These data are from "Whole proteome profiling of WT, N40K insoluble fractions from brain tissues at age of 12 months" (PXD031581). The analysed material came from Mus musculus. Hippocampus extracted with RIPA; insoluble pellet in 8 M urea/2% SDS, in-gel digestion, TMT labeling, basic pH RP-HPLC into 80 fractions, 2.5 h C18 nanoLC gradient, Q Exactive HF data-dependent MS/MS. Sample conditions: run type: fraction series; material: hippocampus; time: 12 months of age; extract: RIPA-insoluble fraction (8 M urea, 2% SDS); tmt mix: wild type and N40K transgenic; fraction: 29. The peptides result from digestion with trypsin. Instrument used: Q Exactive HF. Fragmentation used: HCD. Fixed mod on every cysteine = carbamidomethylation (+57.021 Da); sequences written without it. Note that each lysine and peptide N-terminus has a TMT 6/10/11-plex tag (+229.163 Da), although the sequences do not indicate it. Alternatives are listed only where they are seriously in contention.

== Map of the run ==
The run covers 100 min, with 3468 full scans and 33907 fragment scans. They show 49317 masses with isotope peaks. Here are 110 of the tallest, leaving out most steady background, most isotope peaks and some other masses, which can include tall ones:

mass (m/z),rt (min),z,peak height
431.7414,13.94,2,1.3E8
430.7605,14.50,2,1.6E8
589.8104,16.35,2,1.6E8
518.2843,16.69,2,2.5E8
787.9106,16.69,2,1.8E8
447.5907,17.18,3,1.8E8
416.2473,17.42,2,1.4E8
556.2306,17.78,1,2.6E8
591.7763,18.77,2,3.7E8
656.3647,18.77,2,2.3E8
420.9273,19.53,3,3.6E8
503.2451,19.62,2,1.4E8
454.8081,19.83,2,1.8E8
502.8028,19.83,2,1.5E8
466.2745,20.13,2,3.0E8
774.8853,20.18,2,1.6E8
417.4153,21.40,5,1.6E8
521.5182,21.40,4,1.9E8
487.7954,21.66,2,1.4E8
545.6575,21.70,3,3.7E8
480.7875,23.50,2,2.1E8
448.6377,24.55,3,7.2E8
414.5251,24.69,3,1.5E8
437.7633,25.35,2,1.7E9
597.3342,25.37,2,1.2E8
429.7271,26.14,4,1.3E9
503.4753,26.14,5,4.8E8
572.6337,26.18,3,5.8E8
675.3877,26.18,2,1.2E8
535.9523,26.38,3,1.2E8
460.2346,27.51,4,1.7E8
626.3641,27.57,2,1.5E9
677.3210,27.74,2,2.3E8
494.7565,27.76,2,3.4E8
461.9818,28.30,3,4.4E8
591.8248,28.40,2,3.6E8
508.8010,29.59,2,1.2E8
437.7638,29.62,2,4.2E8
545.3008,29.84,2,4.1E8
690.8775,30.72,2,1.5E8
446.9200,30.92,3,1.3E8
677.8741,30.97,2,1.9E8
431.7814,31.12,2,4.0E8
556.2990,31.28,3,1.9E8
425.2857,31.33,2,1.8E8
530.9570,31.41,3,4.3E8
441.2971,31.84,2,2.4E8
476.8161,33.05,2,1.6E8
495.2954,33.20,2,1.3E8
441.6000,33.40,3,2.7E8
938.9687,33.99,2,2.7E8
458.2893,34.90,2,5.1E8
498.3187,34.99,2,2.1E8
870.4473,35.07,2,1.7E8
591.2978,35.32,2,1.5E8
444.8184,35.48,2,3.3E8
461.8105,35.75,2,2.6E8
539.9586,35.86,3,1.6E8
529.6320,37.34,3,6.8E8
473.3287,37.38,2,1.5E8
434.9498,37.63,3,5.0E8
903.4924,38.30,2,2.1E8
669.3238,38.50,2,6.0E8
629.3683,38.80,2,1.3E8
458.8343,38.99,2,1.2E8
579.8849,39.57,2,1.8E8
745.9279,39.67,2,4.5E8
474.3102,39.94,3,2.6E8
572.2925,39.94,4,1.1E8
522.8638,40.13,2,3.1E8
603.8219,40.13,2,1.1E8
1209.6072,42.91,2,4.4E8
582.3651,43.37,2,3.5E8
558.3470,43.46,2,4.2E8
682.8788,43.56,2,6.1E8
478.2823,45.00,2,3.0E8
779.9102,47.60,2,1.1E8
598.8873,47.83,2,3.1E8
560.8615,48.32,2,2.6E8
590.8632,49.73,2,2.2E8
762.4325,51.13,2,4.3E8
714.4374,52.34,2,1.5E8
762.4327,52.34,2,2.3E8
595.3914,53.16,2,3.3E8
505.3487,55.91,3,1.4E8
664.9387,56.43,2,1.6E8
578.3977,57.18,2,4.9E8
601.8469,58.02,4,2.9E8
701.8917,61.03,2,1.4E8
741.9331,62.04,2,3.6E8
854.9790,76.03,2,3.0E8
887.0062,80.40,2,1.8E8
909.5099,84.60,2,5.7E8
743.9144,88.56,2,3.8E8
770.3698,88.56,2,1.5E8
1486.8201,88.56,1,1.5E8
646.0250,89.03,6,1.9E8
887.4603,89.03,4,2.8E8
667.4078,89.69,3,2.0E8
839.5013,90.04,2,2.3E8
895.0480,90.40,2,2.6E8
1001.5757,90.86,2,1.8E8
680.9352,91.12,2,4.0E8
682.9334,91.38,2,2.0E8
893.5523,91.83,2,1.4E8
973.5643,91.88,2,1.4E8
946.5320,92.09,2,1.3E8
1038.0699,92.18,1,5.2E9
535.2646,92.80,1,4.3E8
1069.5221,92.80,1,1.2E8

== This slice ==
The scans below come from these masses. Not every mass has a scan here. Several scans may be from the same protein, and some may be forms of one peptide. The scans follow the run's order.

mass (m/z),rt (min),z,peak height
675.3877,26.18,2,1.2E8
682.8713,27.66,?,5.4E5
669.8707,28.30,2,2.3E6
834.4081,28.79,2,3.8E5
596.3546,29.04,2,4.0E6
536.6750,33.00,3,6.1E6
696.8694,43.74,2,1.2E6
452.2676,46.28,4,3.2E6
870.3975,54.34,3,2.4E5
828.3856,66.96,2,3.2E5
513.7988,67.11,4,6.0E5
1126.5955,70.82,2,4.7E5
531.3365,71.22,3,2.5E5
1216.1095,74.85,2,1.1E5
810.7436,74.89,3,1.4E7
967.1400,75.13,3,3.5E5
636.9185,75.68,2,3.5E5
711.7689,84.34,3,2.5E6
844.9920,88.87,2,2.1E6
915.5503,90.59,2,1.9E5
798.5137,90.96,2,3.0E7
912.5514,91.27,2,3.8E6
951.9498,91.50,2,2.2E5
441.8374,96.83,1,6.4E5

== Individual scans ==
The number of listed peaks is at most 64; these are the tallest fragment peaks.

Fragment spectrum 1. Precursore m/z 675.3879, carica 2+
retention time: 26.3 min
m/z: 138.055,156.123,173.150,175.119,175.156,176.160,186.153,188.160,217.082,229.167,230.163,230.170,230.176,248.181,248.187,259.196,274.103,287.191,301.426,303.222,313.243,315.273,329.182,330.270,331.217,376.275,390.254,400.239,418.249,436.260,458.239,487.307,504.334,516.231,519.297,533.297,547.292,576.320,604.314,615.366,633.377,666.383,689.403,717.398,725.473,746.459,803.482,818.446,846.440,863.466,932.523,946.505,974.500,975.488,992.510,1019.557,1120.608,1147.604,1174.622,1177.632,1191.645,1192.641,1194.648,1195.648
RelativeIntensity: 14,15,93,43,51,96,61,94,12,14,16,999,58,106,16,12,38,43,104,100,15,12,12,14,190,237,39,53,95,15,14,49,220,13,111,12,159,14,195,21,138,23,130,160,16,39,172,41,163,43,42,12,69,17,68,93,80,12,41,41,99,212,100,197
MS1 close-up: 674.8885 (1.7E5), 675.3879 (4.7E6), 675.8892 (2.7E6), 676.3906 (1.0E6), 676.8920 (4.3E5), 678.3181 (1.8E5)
Peak identities: int SE = 217.082, intact tag = 230.170, int SEG = 274.103, a1 = 303.222, b1 = 331.217, y1 = 376.275, a2 = 390.254, b2-18 = 400.239, b2 = 418.249, y2-17 = 487.307, y2 = 504.334, a3 = 519.297, b3 = 547.292, a4 = 576.320, b4 = 604.314, y3-18 = 615.366, y3 = 633.377, prec-18^2 = 666.383, a5 = 689.403, b5 = 717.398, y4 = 746.459, y5 = 803.482, a6 = 818.446, b6 = 846.440, y6 = 932.523, a7 = 946.505, b7 = 974.500, y7 = 1019.557
Interpretation: TSEGLEQK, 0.99
Protein: Band 4.1-like protein 3 (Epb41l3, Q9WV92)

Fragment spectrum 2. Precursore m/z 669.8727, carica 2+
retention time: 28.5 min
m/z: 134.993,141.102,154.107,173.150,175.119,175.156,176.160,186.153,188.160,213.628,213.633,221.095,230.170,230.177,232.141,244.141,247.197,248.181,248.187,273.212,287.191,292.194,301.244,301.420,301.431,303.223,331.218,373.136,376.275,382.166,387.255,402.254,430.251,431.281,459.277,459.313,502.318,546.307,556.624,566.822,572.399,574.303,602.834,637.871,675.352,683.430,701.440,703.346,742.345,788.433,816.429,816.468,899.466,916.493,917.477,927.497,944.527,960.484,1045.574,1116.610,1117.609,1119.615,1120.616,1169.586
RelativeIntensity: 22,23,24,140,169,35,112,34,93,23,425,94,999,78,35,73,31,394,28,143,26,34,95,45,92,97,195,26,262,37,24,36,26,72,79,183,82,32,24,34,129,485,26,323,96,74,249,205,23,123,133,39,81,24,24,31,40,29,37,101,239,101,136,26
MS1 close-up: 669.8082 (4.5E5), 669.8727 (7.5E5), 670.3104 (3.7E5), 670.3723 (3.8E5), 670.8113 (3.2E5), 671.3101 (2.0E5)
Peak identities: intact tag = 230.170, a1 = 303.223, b1 = 331.218, int QDE = 373.136, y1 = 376.275, a2 = 431.281, b2 = 459.277, y2-64 = 459.313, a3 = 546.307, y3-64 = 572.399, b3 = 574.303, prec-64^2 = 637.871, a4 = 675.352, y4-64 = 701.440, b4 = 703.346, a5 = 788.433, b5 = 816.429, y5-64 = 816.468, b6-64 = 899.466, y6-64 = 944.527
Interpretation: TQDELM[Oxidation]K, 0.98
Protein: Band 4.1-like protein 3 (Epb41l3, Q9WV92)

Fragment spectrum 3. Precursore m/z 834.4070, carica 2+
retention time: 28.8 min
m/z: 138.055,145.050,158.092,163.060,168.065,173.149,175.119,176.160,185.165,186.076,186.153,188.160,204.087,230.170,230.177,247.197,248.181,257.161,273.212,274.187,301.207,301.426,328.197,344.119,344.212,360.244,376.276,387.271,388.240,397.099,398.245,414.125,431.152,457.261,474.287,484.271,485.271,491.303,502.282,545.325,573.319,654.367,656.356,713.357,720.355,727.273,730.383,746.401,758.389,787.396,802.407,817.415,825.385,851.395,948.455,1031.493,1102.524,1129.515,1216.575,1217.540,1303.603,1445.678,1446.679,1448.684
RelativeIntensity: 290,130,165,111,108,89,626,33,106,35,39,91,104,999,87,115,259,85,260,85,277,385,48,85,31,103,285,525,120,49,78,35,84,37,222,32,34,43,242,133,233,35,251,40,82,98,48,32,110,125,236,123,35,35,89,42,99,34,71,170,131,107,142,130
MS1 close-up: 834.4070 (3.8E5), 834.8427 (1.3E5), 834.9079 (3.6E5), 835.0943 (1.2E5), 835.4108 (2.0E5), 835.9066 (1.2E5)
Peak identities: y1-17 = 158.092, y1 = 175.119, intact tag = 230.170, y2-17 = 257.161, a1 = 273.212, y2 = 274.187, b1 = 301.207, int NND = 344.119, a2 = 360.244, y3 = 387.271, b2 = 388.240, int SNND = 431.152, a3 = 474.287, b3-18 = 484.271, y4-17 = 485.271, b3 = 502.282, a4 = 545.325, b4 = 573.319, b5-64 = 656.356, y6-17 = 713.357, b5 = 720.355, y6 = 730.383, b6-64 = 787.396, prec-64^2 = 802.407, y7 = 817.415, b6 = 851.395, y8 = 948.455, y9-64 = 1031.493, y10-64 = 1102.524, y11-64 = 1216.575, b10-64 = 1217.540, y12-64 = 1303.603
Interpretation: ASNAM[Oxidation]MSNNDLVR, 0.99
Protein: Tropomodulin-1 (Tmod1, P49813)

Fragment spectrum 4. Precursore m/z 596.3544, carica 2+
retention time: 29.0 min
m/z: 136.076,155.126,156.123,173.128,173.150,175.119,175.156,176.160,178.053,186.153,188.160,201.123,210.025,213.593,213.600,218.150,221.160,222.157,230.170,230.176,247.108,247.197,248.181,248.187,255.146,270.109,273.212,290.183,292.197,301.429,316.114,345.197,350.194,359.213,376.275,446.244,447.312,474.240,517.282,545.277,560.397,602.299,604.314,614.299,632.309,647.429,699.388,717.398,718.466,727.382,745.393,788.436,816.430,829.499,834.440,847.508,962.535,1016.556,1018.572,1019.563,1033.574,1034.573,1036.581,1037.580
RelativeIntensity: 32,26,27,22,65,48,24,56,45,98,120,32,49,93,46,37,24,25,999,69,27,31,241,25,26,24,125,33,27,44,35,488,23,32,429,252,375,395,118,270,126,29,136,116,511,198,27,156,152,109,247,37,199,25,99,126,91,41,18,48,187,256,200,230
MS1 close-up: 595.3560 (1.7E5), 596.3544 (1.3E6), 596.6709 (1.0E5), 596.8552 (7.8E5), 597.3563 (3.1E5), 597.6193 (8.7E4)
Peak identities: int SL-28 = 173.128, int SL = 201.123, intact tag = 230.170, b1 = 345.197, y1 = 376.275, a2 = 446.244, y2 = 447.312, b2 = 474.240, a3 = 517.282, b3 = 545.277, y3 = 560.397, a4 = 604.314, b4-18 = 614.299, b4 = 632.309, y4 = 647.429, a5 = 717.398, y5 = 718.466, b5-18 = 727.382, b5 = 745.393, a6 = 788.436, b6 = 816.430, y6-18 = 829.499, y6 = 847.508
Interpretation: DEASLAK, 0.99
Protein: Unconventional myosin-XVIIIa (Myo18a, Q9JMH9)

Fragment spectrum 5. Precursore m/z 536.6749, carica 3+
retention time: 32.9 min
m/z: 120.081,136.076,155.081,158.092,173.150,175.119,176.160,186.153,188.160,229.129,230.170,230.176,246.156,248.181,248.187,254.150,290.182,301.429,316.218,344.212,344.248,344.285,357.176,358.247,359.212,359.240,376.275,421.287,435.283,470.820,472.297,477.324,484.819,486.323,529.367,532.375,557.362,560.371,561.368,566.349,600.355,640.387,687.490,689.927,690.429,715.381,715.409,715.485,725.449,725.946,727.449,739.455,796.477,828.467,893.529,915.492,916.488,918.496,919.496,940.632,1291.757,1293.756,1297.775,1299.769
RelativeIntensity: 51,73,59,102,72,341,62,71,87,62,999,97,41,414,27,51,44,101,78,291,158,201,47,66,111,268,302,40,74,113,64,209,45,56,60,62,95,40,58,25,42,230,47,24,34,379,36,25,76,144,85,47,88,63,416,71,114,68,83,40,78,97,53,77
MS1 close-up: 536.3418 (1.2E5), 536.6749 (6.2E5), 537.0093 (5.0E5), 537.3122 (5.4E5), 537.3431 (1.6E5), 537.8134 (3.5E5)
Peak identities: none
Interpretation: unidentified

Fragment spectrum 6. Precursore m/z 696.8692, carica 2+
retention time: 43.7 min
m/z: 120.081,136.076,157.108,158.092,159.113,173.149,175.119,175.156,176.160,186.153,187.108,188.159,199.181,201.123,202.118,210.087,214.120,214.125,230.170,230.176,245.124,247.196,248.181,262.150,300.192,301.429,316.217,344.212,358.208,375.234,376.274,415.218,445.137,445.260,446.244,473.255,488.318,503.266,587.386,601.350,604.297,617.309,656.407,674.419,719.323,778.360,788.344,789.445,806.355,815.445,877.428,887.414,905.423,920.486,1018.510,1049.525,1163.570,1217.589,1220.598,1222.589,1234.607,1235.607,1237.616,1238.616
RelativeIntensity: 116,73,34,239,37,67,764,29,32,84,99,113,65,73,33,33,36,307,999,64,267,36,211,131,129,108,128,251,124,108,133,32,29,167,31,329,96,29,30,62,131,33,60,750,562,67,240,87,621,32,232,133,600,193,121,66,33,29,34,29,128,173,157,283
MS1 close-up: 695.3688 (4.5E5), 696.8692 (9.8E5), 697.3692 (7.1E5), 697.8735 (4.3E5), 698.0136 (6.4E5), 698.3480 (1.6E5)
Peak identities: y1-18 = 157.108, y1-17 = 158.092, int SV-28 = 159.113, y1 = 175.119, int SV = 187.108, int IS = 201.123, intact tag = 230.170, y2-17 = 245.124, y2 = 262.150, int SVI = 300.192, a1 = 316.217, b1 = 344.212, y3-17 = 358.208, y3 = 375.234, int DSVI = 415.218, a2 = 445.260, b2 = 473.255, y4 = 488.318, y5 = 587.386, b3 = 604.297, y6-18 = 656.407, y6 = 674.419, b4 = 719.323, a5 = 778.360, b5-18 = 788.344, y7 = 789.445, b5 = 806.355, a6 = 877.428, b6-18 = 887.414, b6 = 905.423, y8 = 920.486, b7 = 1018.510, y9 = 1049.525
Interpretation: NEMDSVIISR, 0.99
Protein: Protein PALS1 (Pals1, Q9JLB2)

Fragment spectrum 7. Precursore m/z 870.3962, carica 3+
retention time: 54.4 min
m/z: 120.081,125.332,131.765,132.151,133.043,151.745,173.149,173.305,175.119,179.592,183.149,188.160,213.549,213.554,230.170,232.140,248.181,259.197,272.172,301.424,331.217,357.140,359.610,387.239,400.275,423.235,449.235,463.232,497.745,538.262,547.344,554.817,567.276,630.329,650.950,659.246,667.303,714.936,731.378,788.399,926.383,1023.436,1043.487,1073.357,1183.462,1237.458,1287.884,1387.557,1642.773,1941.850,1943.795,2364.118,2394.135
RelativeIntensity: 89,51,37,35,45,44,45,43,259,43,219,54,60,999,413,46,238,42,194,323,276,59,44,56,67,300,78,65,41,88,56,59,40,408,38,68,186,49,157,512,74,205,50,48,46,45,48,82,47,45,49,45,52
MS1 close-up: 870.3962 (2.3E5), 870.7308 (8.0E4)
Peak identities: F immonium = 120.081, C(cam) immonium = 133.043, y1 = 175.119, intact tag = 230.170, b1 = 331.217, int PGSD = 357.140, a2 = 400.275, y3 = 423.235, b7^2 = 463.232, b8-18^2 = 497.745, y4 = 538.262, b4 = 630.329, y5 = 667.303, b5 = 731.378, b6 = 788.399, y8 = 926.383, y9 = 1023.436, y10 = 1183.462, y12 = 1387.557
Interpretation: TPSDTGHSPIGFCPGSDEDFTR, 0.99
Protein: Syntabulin (Sybu, Q8BHS8)

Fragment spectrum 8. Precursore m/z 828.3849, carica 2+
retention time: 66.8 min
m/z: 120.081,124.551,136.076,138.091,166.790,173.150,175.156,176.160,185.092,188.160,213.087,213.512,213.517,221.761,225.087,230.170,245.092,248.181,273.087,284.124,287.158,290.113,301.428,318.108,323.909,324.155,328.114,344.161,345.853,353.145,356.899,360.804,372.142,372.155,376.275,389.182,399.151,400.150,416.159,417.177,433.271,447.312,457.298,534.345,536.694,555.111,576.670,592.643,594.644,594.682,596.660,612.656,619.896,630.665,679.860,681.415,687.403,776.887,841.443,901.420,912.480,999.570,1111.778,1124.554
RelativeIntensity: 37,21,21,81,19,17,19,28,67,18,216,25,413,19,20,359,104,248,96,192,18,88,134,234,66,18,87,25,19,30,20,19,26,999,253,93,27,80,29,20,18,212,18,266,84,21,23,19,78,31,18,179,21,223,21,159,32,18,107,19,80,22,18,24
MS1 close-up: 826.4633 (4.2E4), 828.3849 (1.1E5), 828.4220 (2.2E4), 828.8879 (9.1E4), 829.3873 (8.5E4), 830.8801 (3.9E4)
Peak identities: none
Interpretation: unassigned

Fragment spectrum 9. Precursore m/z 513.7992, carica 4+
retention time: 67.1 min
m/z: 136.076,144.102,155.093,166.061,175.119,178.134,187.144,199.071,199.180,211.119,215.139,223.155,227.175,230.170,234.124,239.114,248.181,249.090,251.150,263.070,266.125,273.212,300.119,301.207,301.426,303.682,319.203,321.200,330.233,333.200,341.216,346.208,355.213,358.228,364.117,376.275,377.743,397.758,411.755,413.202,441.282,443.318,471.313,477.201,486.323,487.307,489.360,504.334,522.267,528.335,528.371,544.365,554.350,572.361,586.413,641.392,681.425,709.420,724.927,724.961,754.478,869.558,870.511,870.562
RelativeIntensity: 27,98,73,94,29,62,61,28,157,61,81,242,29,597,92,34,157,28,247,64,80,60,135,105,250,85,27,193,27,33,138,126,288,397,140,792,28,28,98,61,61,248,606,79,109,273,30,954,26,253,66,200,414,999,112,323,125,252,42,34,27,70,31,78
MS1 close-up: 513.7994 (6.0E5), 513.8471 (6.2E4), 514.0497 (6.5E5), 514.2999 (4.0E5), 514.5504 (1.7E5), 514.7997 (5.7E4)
Peak identities: int LT-28 = 187.144, int II-28 = 199.180, int TH-28 = 211.119, int LT = 215.139, int HI-28 = 223.155, int II = 227.175, intact tag = 230.170, int TH = 239.114, int TM[Oxidation] = 249.090, int HI = 251.150, int M[Oxidation]D = 263.070, int HQ = 266.125, a1 = 273.212, b1 = 301.207, y3^2 = 321.200, a2 = 330.233, b5-18^2 = 346.208, b5^2 = 355.213, b2 = 358.228, int TM[Oxidation]D = 364.117, y1 = 376.275, y4^2 = 377.743, b6^2 = 411.755, a3 = 443.318, b3 = 471.313, int ITM[Oxidation]D = 477.201, y2-18 = 486.323, y2-17 = 487.307, y2 = 504.334, a4 = 544.365, b4-18 = 554.350, b4 = 572.361, y3 = 641.392, a5 = 681.425, b5 = 709.420, y4 = 754.478
Interpretation: AGLTHIITM[Oxidation]DLHQK, 0.50 / AGLTHLITM[Oxidation]DLHQK, 0.50
These differ only by I and L, which have the same mass.
Protein: Phosphoribosyl pyrophosphate synthase-associated protein 1 (Prpsap1, Q9D0M1) (or a close relative)

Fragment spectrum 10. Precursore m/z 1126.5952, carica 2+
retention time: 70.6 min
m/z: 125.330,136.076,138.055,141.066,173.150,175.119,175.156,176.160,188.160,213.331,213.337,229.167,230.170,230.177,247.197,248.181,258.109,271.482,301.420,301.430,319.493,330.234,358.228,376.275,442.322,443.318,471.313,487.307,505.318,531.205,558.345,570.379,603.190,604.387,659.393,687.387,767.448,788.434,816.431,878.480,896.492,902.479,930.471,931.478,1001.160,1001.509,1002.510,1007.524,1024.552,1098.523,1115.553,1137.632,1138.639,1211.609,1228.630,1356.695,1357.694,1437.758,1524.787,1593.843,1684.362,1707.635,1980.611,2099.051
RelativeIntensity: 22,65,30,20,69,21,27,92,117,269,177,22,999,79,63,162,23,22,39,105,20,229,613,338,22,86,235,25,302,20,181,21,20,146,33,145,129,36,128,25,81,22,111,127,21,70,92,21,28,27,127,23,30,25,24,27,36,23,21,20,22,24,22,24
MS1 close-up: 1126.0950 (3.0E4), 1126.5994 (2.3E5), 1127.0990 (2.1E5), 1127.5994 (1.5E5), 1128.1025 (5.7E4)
Peak identities: Y immonium = 136.076, intact tag = 230.170, int QE = 258.109, a1 = 330.234, b1 = 358.228, y1 = 376.275, a2 = 443.318, b2 = 471.313, y2-18 = 487.307, y2 = 505.318, b3 = 558.345, y3 = 604.387, a4 = 659.393, b4 = 687.387, y4 = 767.448, a5 = 788.434, b5 = 816.431, y5-18 = 878.480, y5 = 896.492, a6 = 902.479, b6 = 930.471, b6+i = 931.478, b7 = 1001.509, y6-17 = 1007.524, y6 = 1024.552, b8-17 = 1098.523, b8 = 1115.553, y7 = 1137.632, y7+i = 1138.639, b9-17 = 1211.609, b9 = 1228.630, b10 = 1356.695, b10+i = 1357.694
Interpretation: QLSEENANLQEYVEK, 0.99
Protein: Microtubule-associated tumor suppressor candidate 2 homolog (Mtus2, Q3UHD3)

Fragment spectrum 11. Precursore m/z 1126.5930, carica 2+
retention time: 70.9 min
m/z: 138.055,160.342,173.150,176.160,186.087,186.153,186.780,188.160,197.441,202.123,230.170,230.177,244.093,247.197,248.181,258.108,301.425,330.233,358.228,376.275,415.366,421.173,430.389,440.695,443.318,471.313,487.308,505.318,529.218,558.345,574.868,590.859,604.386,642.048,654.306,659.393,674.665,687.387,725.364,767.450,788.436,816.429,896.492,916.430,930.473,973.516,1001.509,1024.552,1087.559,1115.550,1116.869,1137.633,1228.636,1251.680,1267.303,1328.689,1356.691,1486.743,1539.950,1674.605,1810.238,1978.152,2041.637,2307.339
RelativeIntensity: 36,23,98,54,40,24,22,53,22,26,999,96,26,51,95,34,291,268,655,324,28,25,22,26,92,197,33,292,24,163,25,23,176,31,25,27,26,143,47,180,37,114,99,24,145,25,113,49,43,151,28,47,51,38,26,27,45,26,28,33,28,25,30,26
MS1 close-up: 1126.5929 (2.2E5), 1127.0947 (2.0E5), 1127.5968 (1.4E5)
Same precursor as scan 10 and at about the same time. Shared peaks include that scan's b10, y1, y2, y3, y4, y5, y6 and y7.
Peak identities: int NA = 186.087, intact tag = 230.170, int EN = 244.093, int QE = 258.108, a1 = 330.233, b1 = 358.228, y1 = 376.275, int QEY = 421.173, a2 = 443.318, b2 = 471.313, y2-18 = 487.308, y2 = 505.318, b3 = 558.345, y3 = 604.386, a4 = 659.393, b4 = 687.387, y4 = 767.450, a5 = 788.436, b5 = 816.429, y5 = 896.492, b6 = 930.473, a7 = 973.516, b7 = 1001.509, y6 = 1024.552, a8 = 1087.559, b8 = 1115.550, y7 = 1137.633, b9 = 1228.636, y8 = 1251.680, b10 = 1356.691
Interpretation: QLSEENANLQEYVEK, 0.99
Protein: Microtubule-associated tumor suppressor candidate 2 homolog (Mtus2, Q3UHD3)

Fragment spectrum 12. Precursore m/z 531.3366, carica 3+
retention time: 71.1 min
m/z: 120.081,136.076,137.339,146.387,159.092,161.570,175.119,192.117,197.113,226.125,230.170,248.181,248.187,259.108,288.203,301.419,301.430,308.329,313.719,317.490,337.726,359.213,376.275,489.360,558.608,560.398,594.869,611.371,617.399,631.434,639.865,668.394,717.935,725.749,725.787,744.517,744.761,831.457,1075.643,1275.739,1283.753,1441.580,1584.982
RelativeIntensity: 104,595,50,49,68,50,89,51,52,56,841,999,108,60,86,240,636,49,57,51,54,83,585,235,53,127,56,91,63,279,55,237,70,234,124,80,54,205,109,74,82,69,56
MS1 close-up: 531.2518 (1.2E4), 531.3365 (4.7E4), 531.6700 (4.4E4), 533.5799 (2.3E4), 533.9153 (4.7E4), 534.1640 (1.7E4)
Peak identities: Y immonium = 136.076, intact tag = 230.170, b1 = 359.213, y1 = 376.275, y2 = 489.360, y3 = 560.398, b3-17 = 611.371, y9^2 = 617.399, y4 = 631.434, b4-17 = 668.394, y5 = 744.517, b5-17 = 831.457
Interpretation: ELRGYLAAIK, 0.99
Protein: Amphiphysin (Amph, Q7TQF7)

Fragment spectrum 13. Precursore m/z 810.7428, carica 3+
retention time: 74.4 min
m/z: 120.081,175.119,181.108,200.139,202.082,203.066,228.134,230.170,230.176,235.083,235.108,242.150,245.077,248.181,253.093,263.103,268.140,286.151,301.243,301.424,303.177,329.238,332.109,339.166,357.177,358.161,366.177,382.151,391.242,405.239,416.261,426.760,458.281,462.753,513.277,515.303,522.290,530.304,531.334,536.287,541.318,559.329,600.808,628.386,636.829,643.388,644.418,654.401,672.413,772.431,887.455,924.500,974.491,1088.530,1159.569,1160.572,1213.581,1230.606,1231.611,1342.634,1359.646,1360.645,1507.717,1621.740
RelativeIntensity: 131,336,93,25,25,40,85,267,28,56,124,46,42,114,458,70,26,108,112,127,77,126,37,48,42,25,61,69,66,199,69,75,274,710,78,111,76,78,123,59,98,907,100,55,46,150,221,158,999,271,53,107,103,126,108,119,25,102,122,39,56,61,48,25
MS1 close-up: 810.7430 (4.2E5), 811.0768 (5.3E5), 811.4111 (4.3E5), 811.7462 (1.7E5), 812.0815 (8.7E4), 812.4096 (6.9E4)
Peak identities: F immonium = 120.081, y1 = 175.119, int LN-28 = 200.139, int NS = 202.082, int SD = 203.066, int LN = 228.134, intact tag = 230.170, int DF-28 = 235.108, int LQ = 242.150, int DE = 245.077, int HD = 253.093, int DF = 263.103, y2-17 = 286.151, a1 = 301.243, y2 = 303.177, b1 = 329.238, int SDE = 332.109, int ELN-18 = 339.166, int ELN = 357.177, int DEL = 358.161, int LHD = 366.177, b5^2 = 405.239, y3 = 416.261, b2 = 458.281, b6^2 = 462.753, y4-17 = 513.277, y4 = 530.304, a3 = 531.334, b7^2 = 536.287, b3-18 = 541.318, b3 = 559.329, b8^2 = 600.808, y5 = 643.388, a4 = 644.418, b4-18 = 654.401, b4 = 672.413, y6 = 772.431, y7 = 887.455, b6 = 924.500, y8 = 974.491, y9 = 1088.530, y10 = 1159.569, y10+i = 1160.572, y11-17 = 1213.581, y11 = 1230.606, y11+i = 1231.611, y12-17 = 1342.634, y12 = 1359.646, y12+i = 1360.645, y14 = 1621.740
Interpretation: VETLHDFEAANSDELNLQR, 0.99
Protein: Amphiphysin (Amph, Q7TQF7)

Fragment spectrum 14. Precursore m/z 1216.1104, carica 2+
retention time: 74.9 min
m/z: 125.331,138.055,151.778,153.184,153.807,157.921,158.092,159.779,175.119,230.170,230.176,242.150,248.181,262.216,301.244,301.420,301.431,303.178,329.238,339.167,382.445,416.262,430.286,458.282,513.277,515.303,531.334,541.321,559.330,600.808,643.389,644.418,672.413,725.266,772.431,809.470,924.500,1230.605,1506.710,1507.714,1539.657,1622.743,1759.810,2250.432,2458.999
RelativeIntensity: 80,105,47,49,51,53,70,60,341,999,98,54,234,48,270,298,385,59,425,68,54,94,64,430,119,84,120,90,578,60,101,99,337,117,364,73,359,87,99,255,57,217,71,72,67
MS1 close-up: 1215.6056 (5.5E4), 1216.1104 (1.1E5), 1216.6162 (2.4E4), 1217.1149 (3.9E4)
Peak identities: y1-17 = 158.092, y1 = 175.119, intact tag = 230.170, int LQ = 242.150, a1 = 301.244, y2 = 303.178, b1 = 329.238, y3 = 416.262, a2 = 430.286, b2 = 458.282, y4-17 = 513.277, a3 = 531.334, b3-18 = 541.321, b3 = 559.330, y5 = 643.389, a4 = 644.418, b4 = 672.413, y6 = 772.431, b5 = 809.470, b6 = 924.500, y11 = 1230.605, y13 = 1506.710, y13+i = 1507.714
Interpretation: VETLHDFEAANSDELNLQR isolated at M+1, 0.90 / VETLHDFEAAN[Deamidated]SDELNLQR, 0.10
The 1 Da shift has two readings: isotope or deamidation.
Protein: Amphiphysin (Amph, Q7TQF7)

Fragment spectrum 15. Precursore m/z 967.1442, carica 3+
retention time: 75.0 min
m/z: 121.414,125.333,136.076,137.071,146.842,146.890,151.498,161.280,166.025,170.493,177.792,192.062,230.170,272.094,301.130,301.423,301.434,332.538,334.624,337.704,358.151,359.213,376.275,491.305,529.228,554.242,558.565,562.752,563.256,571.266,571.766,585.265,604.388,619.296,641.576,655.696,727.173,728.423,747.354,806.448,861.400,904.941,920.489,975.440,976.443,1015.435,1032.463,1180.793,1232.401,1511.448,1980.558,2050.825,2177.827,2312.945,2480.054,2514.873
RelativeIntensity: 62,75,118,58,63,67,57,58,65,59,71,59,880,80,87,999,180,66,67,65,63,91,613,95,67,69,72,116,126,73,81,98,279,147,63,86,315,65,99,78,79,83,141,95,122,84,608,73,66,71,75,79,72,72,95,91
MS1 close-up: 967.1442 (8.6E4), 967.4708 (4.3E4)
Peak identities: Y immonium = 136.076, intact tag = 230.170, int GHY = 358.151, b1 = 359.213, y1 = 376.275, y2 = 491.305, b8^2 = 585.265, y3 = 604.388, b3 = 619.296, b4 = 747.354, y5 = 806.448, b5 = 861.400, y6 = 920.489, b6 = 975.440, b6+i = 976.443, b7-17 = 1015.435, b7 = 1032.463
Interpretation: EMEQNNGHYFDTAIVNSDLDK isolated at M+1, 0.99
Protein: Protein PALS1 (Pals1, Q9JLB2)

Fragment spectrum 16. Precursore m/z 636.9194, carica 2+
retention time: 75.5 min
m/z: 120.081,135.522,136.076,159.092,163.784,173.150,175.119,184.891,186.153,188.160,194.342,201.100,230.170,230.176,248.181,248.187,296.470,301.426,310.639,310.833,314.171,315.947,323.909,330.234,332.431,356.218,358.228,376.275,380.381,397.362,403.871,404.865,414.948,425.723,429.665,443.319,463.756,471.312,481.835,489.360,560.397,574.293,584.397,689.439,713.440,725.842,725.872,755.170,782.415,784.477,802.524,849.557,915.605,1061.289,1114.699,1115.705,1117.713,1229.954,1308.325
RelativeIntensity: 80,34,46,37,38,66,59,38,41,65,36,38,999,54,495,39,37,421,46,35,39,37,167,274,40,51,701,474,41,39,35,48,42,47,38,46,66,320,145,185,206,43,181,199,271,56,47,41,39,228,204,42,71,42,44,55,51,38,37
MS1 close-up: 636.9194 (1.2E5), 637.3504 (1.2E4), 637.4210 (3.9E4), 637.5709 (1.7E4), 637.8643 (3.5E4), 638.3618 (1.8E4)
Peak identities: intact tag = 230.170, int LEA = 314.171, a1 = 330.234, int ILE = 356.218, b1 = 358.228, y1 = 376.275, a2 = 443.319, b2 = 471.312, y2 = 489.360, y3 = 560.397, b3 = 584.397, y4 = 689.439, b4 = 713.440, b5 = 784.477, y5 = 802.524, y6 = 915.605
Interpretation: QILEALK, 0.99
Protein: PX domain-containing protein kinase-like protein (Pxk, Q8BX57)

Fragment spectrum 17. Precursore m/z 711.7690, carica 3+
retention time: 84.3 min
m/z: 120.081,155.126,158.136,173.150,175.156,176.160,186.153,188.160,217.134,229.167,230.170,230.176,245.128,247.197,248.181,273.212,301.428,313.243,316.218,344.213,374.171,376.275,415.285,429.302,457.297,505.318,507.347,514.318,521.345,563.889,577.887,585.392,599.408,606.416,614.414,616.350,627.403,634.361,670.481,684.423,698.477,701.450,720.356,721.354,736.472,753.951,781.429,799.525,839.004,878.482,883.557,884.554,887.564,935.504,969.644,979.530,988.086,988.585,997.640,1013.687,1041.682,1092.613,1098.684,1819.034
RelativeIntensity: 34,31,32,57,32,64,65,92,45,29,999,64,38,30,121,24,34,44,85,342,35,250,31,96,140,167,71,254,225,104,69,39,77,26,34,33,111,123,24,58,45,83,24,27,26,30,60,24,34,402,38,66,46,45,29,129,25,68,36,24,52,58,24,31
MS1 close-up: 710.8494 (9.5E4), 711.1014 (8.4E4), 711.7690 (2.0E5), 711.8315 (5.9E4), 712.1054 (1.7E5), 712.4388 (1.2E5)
Peak identities: F immonium = 120.081, int PF-28 = 217.134, intact tag = 230.170, int PF = 245.128, a1 = 316.218, b1 = 344.213, int PFE = 374.171, y1 = 376.275, int GK = 415.285, a2 = 429.302, b2 = 457.297, y2 = 505.318, b3 = 514.318, b6^2 = 521.345, b7^2 = 577.887, int GIGK = 585.392, a4 = 599.408, y3-18 = 616.350, b4 = 627.403, y3 = 634.361, b5 = 684.423, y9^2 = 753.951, y4 = 781.429, y11^2 = 839.004, y5 = 878.482, y6 = 979.530, a6 = 1013.687, b6 = 1041.682, y7 = 1092.613
Interpretation: NLGIGKITPFEEK, 0.99
Protein: Malate dehydrogenase, mitochondrial (Mdh2, P08249)

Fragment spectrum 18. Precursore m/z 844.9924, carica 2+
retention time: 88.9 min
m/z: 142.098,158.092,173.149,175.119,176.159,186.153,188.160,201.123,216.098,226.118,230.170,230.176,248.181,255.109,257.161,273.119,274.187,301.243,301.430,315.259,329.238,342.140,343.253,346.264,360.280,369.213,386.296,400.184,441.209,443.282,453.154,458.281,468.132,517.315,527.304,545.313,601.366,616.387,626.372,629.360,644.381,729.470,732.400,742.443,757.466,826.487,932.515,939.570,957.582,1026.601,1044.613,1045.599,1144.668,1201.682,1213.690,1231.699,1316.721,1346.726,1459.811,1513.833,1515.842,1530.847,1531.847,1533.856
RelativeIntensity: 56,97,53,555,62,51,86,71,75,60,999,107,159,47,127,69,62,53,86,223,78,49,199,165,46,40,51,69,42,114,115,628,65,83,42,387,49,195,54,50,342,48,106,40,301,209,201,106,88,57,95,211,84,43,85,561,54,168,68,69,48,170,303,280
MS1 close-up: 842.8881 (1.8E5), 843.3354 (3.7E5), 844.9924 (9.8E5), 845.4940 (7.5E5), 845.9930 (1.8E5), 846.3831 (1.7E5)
Peak identities: y1-17 = 158.092, y1 = 175.119, int LS = 201.123, int SQ = 216.098, intact tag = 230.170, int SQG-18 = 255.109, y2-17 = 257.161, int SQG = 273.119, y2 = 274.187, a1 = 315.259, b1 = 343.253, b2 = 458.281, b3-18 = 527.304, b3 = 545.313, a4 = 616.387, b4-18 = 626.372, b4 = 644.381, a5 = 729.470, y7 = 732.400, b5 = 757.466, b6-18 = 826.487, y9 = 932.515, b7-18 = 939.570, b7 = 957.582, b8-18 = 1026.601, b8 = 1044.613, y10 = 1045.599, y11 = 1144.668, y12-18 = 1213.690, y12 = 1231.699, b11 = 1316.721, y13 = 1346.726
Interpretation: LDSVLSLSQGSVVR, 0.99
Protein: Syntabulin (Sybu, Q8BHS8)

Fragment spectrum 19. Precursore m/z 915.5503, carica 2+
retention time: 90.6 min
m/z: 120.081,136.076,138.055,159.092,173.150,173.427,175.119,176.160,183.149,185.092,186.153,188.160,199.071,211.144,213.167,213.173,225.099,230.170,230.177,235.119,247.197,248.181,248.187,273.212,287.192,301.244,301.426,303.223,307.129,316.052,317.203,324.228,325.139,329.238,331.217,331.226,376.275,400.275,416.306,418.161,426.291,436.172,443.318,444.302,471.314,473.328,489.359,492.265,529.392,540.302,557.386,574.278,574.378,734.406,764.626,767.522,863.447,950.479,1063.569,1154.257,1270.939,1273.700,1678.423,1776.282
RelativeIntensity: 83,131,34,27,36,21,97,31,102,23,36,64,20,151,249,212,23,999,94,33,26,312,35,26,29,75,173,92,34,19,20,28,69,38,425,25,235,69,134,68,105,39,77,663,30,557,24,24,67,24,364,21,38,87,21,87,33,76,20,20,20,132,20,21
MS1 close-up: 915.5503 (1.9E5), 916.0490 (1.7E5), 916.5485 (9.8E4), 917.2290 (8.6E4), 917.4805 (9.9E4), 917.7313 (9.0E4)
Peak identities: int IP-28 = 183.149, int IP = 211.144, intact tag = 230.170, a1 = 303.223, int IIP = 324.228, b1 = 331.217, y1 = 376.275, a2 = 416.306, b2-18 = 426.291, b2 = 444.302, y2 = 473.328, a3 = 529.392, int PLISQ[Deamidated] = 540.302, b3 = 557.386, y3 = 574.378, y4 = 734.406, b5 = 767.522, y5 = 863.447, y6 = 950.479, y7 = 1063.569, y9 = 1273.700
Interpretation: TIIPLISQ[Deamidated]CTPK, 0.99
Protein: Malate dehydrogenase, mitochondrial (Mdh2, P08249)

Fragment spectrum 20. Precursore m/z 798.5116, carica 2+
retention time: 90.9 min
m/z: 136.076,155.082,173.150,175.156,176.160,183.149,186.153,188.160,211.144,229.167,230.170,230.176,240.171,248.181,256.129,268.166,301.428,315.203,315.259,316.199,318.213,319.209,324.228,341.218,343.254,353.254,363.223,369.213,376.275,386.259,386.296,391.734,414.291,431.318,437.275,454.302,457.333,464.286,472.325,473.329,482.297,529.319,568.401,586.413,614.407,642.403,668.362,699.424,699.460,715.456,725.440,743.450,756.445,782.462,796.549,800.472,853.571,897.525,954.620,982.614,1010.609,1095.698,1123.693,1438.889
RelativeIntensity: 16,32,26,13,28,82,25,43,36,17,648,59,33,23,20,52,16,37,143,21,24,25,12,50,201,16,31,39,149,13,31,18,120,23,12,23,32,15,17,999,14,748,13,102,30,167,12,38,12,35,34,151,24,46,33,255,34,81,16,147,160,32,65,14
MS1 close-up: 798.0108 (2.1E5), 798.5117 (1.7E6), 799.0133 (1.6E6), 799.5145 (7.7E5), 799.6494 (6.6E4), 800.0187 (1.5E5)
Peak identities: int GP = 155.082, int PI-28 = 183.149, int PI = 211.144, intact tag = 230.170, int TGP = 256.129, int GPI = 268.166, a1 = 315.259, int PII = 324.228, b1 = 343.254, int LTGP = 369.213, y1 = 376.275, a2 = 386.296, b2 = 414.291, y2 = 473.329, b3 = 529.319, y3-18 = 568.401, y3 = 586.413, a4 = 614.407, b4 = 642.403, a5 = 715.456, b5-18 = 725.440, b5 = 743.450, b6-18 = 782.462, y5 = 796.549, b6 = 800.472, y6 = 853.571, b7 = 897.525, y7 = 954.620, a8 = 982.614, b8 = 1010.609, a9 = 1095.698, b9 = 1123.693
Interpretation: LADLTGPIIPK, 0.99
Protein: Tropomodulin-1 (Tmod1, P49813)

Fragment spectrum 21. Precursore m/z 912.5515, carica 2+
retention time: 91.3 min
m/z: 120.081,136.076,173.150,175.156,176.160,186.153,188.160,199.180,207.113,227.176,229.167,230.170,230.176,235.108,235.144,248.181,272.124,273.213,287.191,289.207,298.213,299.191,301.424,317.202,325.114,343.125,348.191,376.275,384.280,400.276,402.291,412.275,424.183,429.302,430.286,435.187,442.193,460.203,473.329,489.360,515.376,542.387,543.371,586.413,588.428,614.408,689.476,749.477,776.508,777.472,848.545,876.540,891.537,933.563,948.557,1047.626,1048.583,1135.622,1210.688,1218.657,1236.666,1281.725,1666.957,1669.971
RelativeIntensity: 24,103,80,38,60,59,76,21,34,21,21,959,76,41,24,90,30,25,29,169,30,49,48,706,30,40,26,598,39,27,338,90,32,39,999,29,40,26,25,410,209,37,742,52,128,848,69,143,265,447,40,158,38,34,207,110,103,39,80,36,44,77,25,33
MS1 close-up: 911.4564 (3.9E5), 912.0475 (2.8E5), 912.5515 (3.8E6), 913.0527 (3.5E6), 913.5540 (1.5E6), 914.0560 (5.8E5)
Peak identities: Y immonium = 136.076, int LI-28 = 199.180, int AY-28 = 207.113, int LI = 227.176, intact tag = 230.170, int AY = 235.108, int VGD = 272.124, a1 = 289.207, int LIA = 298.213, b1 = 317.202, int IAY = 348.191, y1 = 376.275, a2 = 402.291, b2-18 = 412.275, b2 = 430.286, int YVGD = 435.187, y2 = 489.360, a3 = 515.376, b3 = 543.371, a4 = 586.413, y3 = 588.428, b4 = 614.408, y4 = 689.476, a5 = 749.477, y5 = 776.508, b5 = 777.472, a6 = 848.545, b6 = 876.540, y6 = 891.537, b7 = 933.563, y7 = 948.557, y8 = 1047.626, b8 = 1048.583, b9 = 1135.622, y9 = 1210.688, b10-18 = 1218.657, b10 = 1236.666, y10 = 1281.725
Interpretation: SLIAYVGDSTVLK, 0.99
Protein: Embigin (Emb, P21995)

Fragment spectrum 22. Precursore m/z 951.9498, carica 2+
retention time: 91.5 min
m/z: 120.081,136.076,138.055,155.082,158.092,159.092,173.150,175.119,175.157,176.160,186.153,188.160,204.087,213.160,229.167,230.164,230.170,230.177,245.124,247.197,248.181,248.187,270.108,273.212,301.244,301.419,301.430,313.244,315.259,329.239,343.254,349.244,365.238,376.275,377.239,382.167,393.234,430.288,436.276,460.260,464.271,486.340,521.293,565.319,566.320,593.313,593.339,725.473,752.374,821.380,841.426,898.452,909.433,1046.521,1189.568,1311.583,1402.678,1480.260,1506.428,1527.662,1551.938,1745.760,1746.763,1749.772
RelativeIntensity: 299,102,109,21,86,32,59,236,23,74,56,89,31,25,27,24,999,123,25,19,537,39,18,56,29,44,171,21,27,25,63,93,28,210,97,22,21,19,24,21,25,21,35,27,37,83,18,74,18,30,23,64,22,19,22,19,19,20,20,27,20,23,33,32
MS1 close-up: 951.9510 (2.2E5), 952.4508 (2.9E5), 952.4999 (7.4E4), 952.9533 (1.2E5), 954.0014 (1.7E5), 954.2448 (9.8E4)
Peak identities: F immonium = 120.081, y1-17 = 158.092, y1 = 175.119, intact tag = 230.170, y2-17 = 245.124, a1 = 349.244, b1 = 377.239, a2 = 436.276, b2 = 464.271, a3 = 565.319, b3 = 593.313, b5 = 841.426, b6 = 898.452, b9 = 1189.568
Interpretation: FSEFTGFSGMSFSSR, 0.99
Protein: Trafficking kinesin-binding protein 1 (Trak1, Q6PD31)

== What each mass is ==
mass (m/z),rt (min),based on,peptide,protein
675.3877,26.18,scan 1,TSEGLEQK,Epb41l3
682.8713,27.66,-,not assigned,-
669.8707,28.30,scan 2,TQDELM[Oxidation]K,Epb41l3
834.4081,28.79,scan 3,ASNAM[Oxidation]MSNNDLVR,Tmod1
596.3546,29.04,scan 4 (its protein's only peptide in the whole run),DEASLAK,Myo18a (rests on one peptide)
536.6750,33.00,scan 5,not assigned,-
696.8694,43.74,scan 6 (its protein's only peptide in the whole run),NEMDSVIISR,Pals1 (rests on one peptide)
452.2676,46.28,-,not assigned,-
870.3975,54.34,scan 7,TPSDTGHSPIGFCPGSDEDFTR,Sybu
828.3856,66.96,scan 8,not assigned,-
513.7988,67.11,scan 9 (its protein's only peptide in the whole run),AGLTHIITM[Oxidation]DLHQK (I or L uncertain),Prpsap1 (or a close relative) (rests on one peptide)
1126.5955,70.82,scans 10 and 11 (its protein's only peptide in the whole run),QLSEENANLQEYVEK,Mtus2 (rests on one peptide)
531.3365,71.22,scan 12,ELRGYLAAIK,Amph
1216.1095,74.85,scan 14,VETLHDFEAANSDELNLQR isolated at M+1,Amph
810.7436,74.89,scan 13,VETLHDFEAANSDELNLQR,Amph
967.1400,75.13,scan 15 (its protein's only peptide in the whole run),EMEQNNGHYFDTAIVNSDLDK isolated at M+1,Pals1 (rests on one peptide)
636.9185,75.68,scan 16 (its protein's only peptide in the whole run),QILEALK,Pxk (rests on one peptide)
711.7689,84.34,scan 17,NLGIGKITPFEEK,Mdh2
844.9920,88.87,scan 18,LDSVLSLSQGSVVR,Sybu
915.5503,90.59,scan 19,TIIPLISQ[Deamidated]CTPK,Mdh2
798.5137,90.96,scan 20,LADLTGPIIPK,Tmod1
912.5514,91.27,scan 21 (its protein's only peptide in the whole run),SLIAYVGDSTVLK,Emb (rests on one peptide)
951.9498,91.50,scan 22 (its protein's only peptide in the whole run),FSEFTGFSGMSFSSR,Trak1 (rests on one peptide)
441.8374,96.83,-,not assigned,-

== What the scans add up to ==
- Scans 1 and 2: 2 peptides of Band 4.1-like protein 3 (Epb41l3, Q9WV92). These scans cover residues 563-569 and 778-785 of its 929 residues.
- Scans 3 and 20: 2 peptides of Tropomodulin-1 (Tmod1, P49813). These scans cover residues 328-340 and 344-354 of its 359 residues.
- Scans 6 and 15: 2 peptides of Protein PALS1 (Pals1, Q9JLB2). These scans cover residues 273-282 and 630-650 of its 675 residues.
- Scans 7 and 18: 2 peptides of Syntabulin (Sybu, Q8BHS8). These scans cover residues 96-117 and 589-602 of its 665 residues.
- Scans 12, 13 and 14: 2 peptides of Amphiphysin (Amph, Q7TQF7). These scans cover residues 59-68 and 618-636 of its 686 residues.
- Scans 17 and 19: 2 peptides of Malate dehydrogenase, mitochondrial (Mdh2, P08249). These scans cover residues 204-215 and 302-314 of its 338 residues.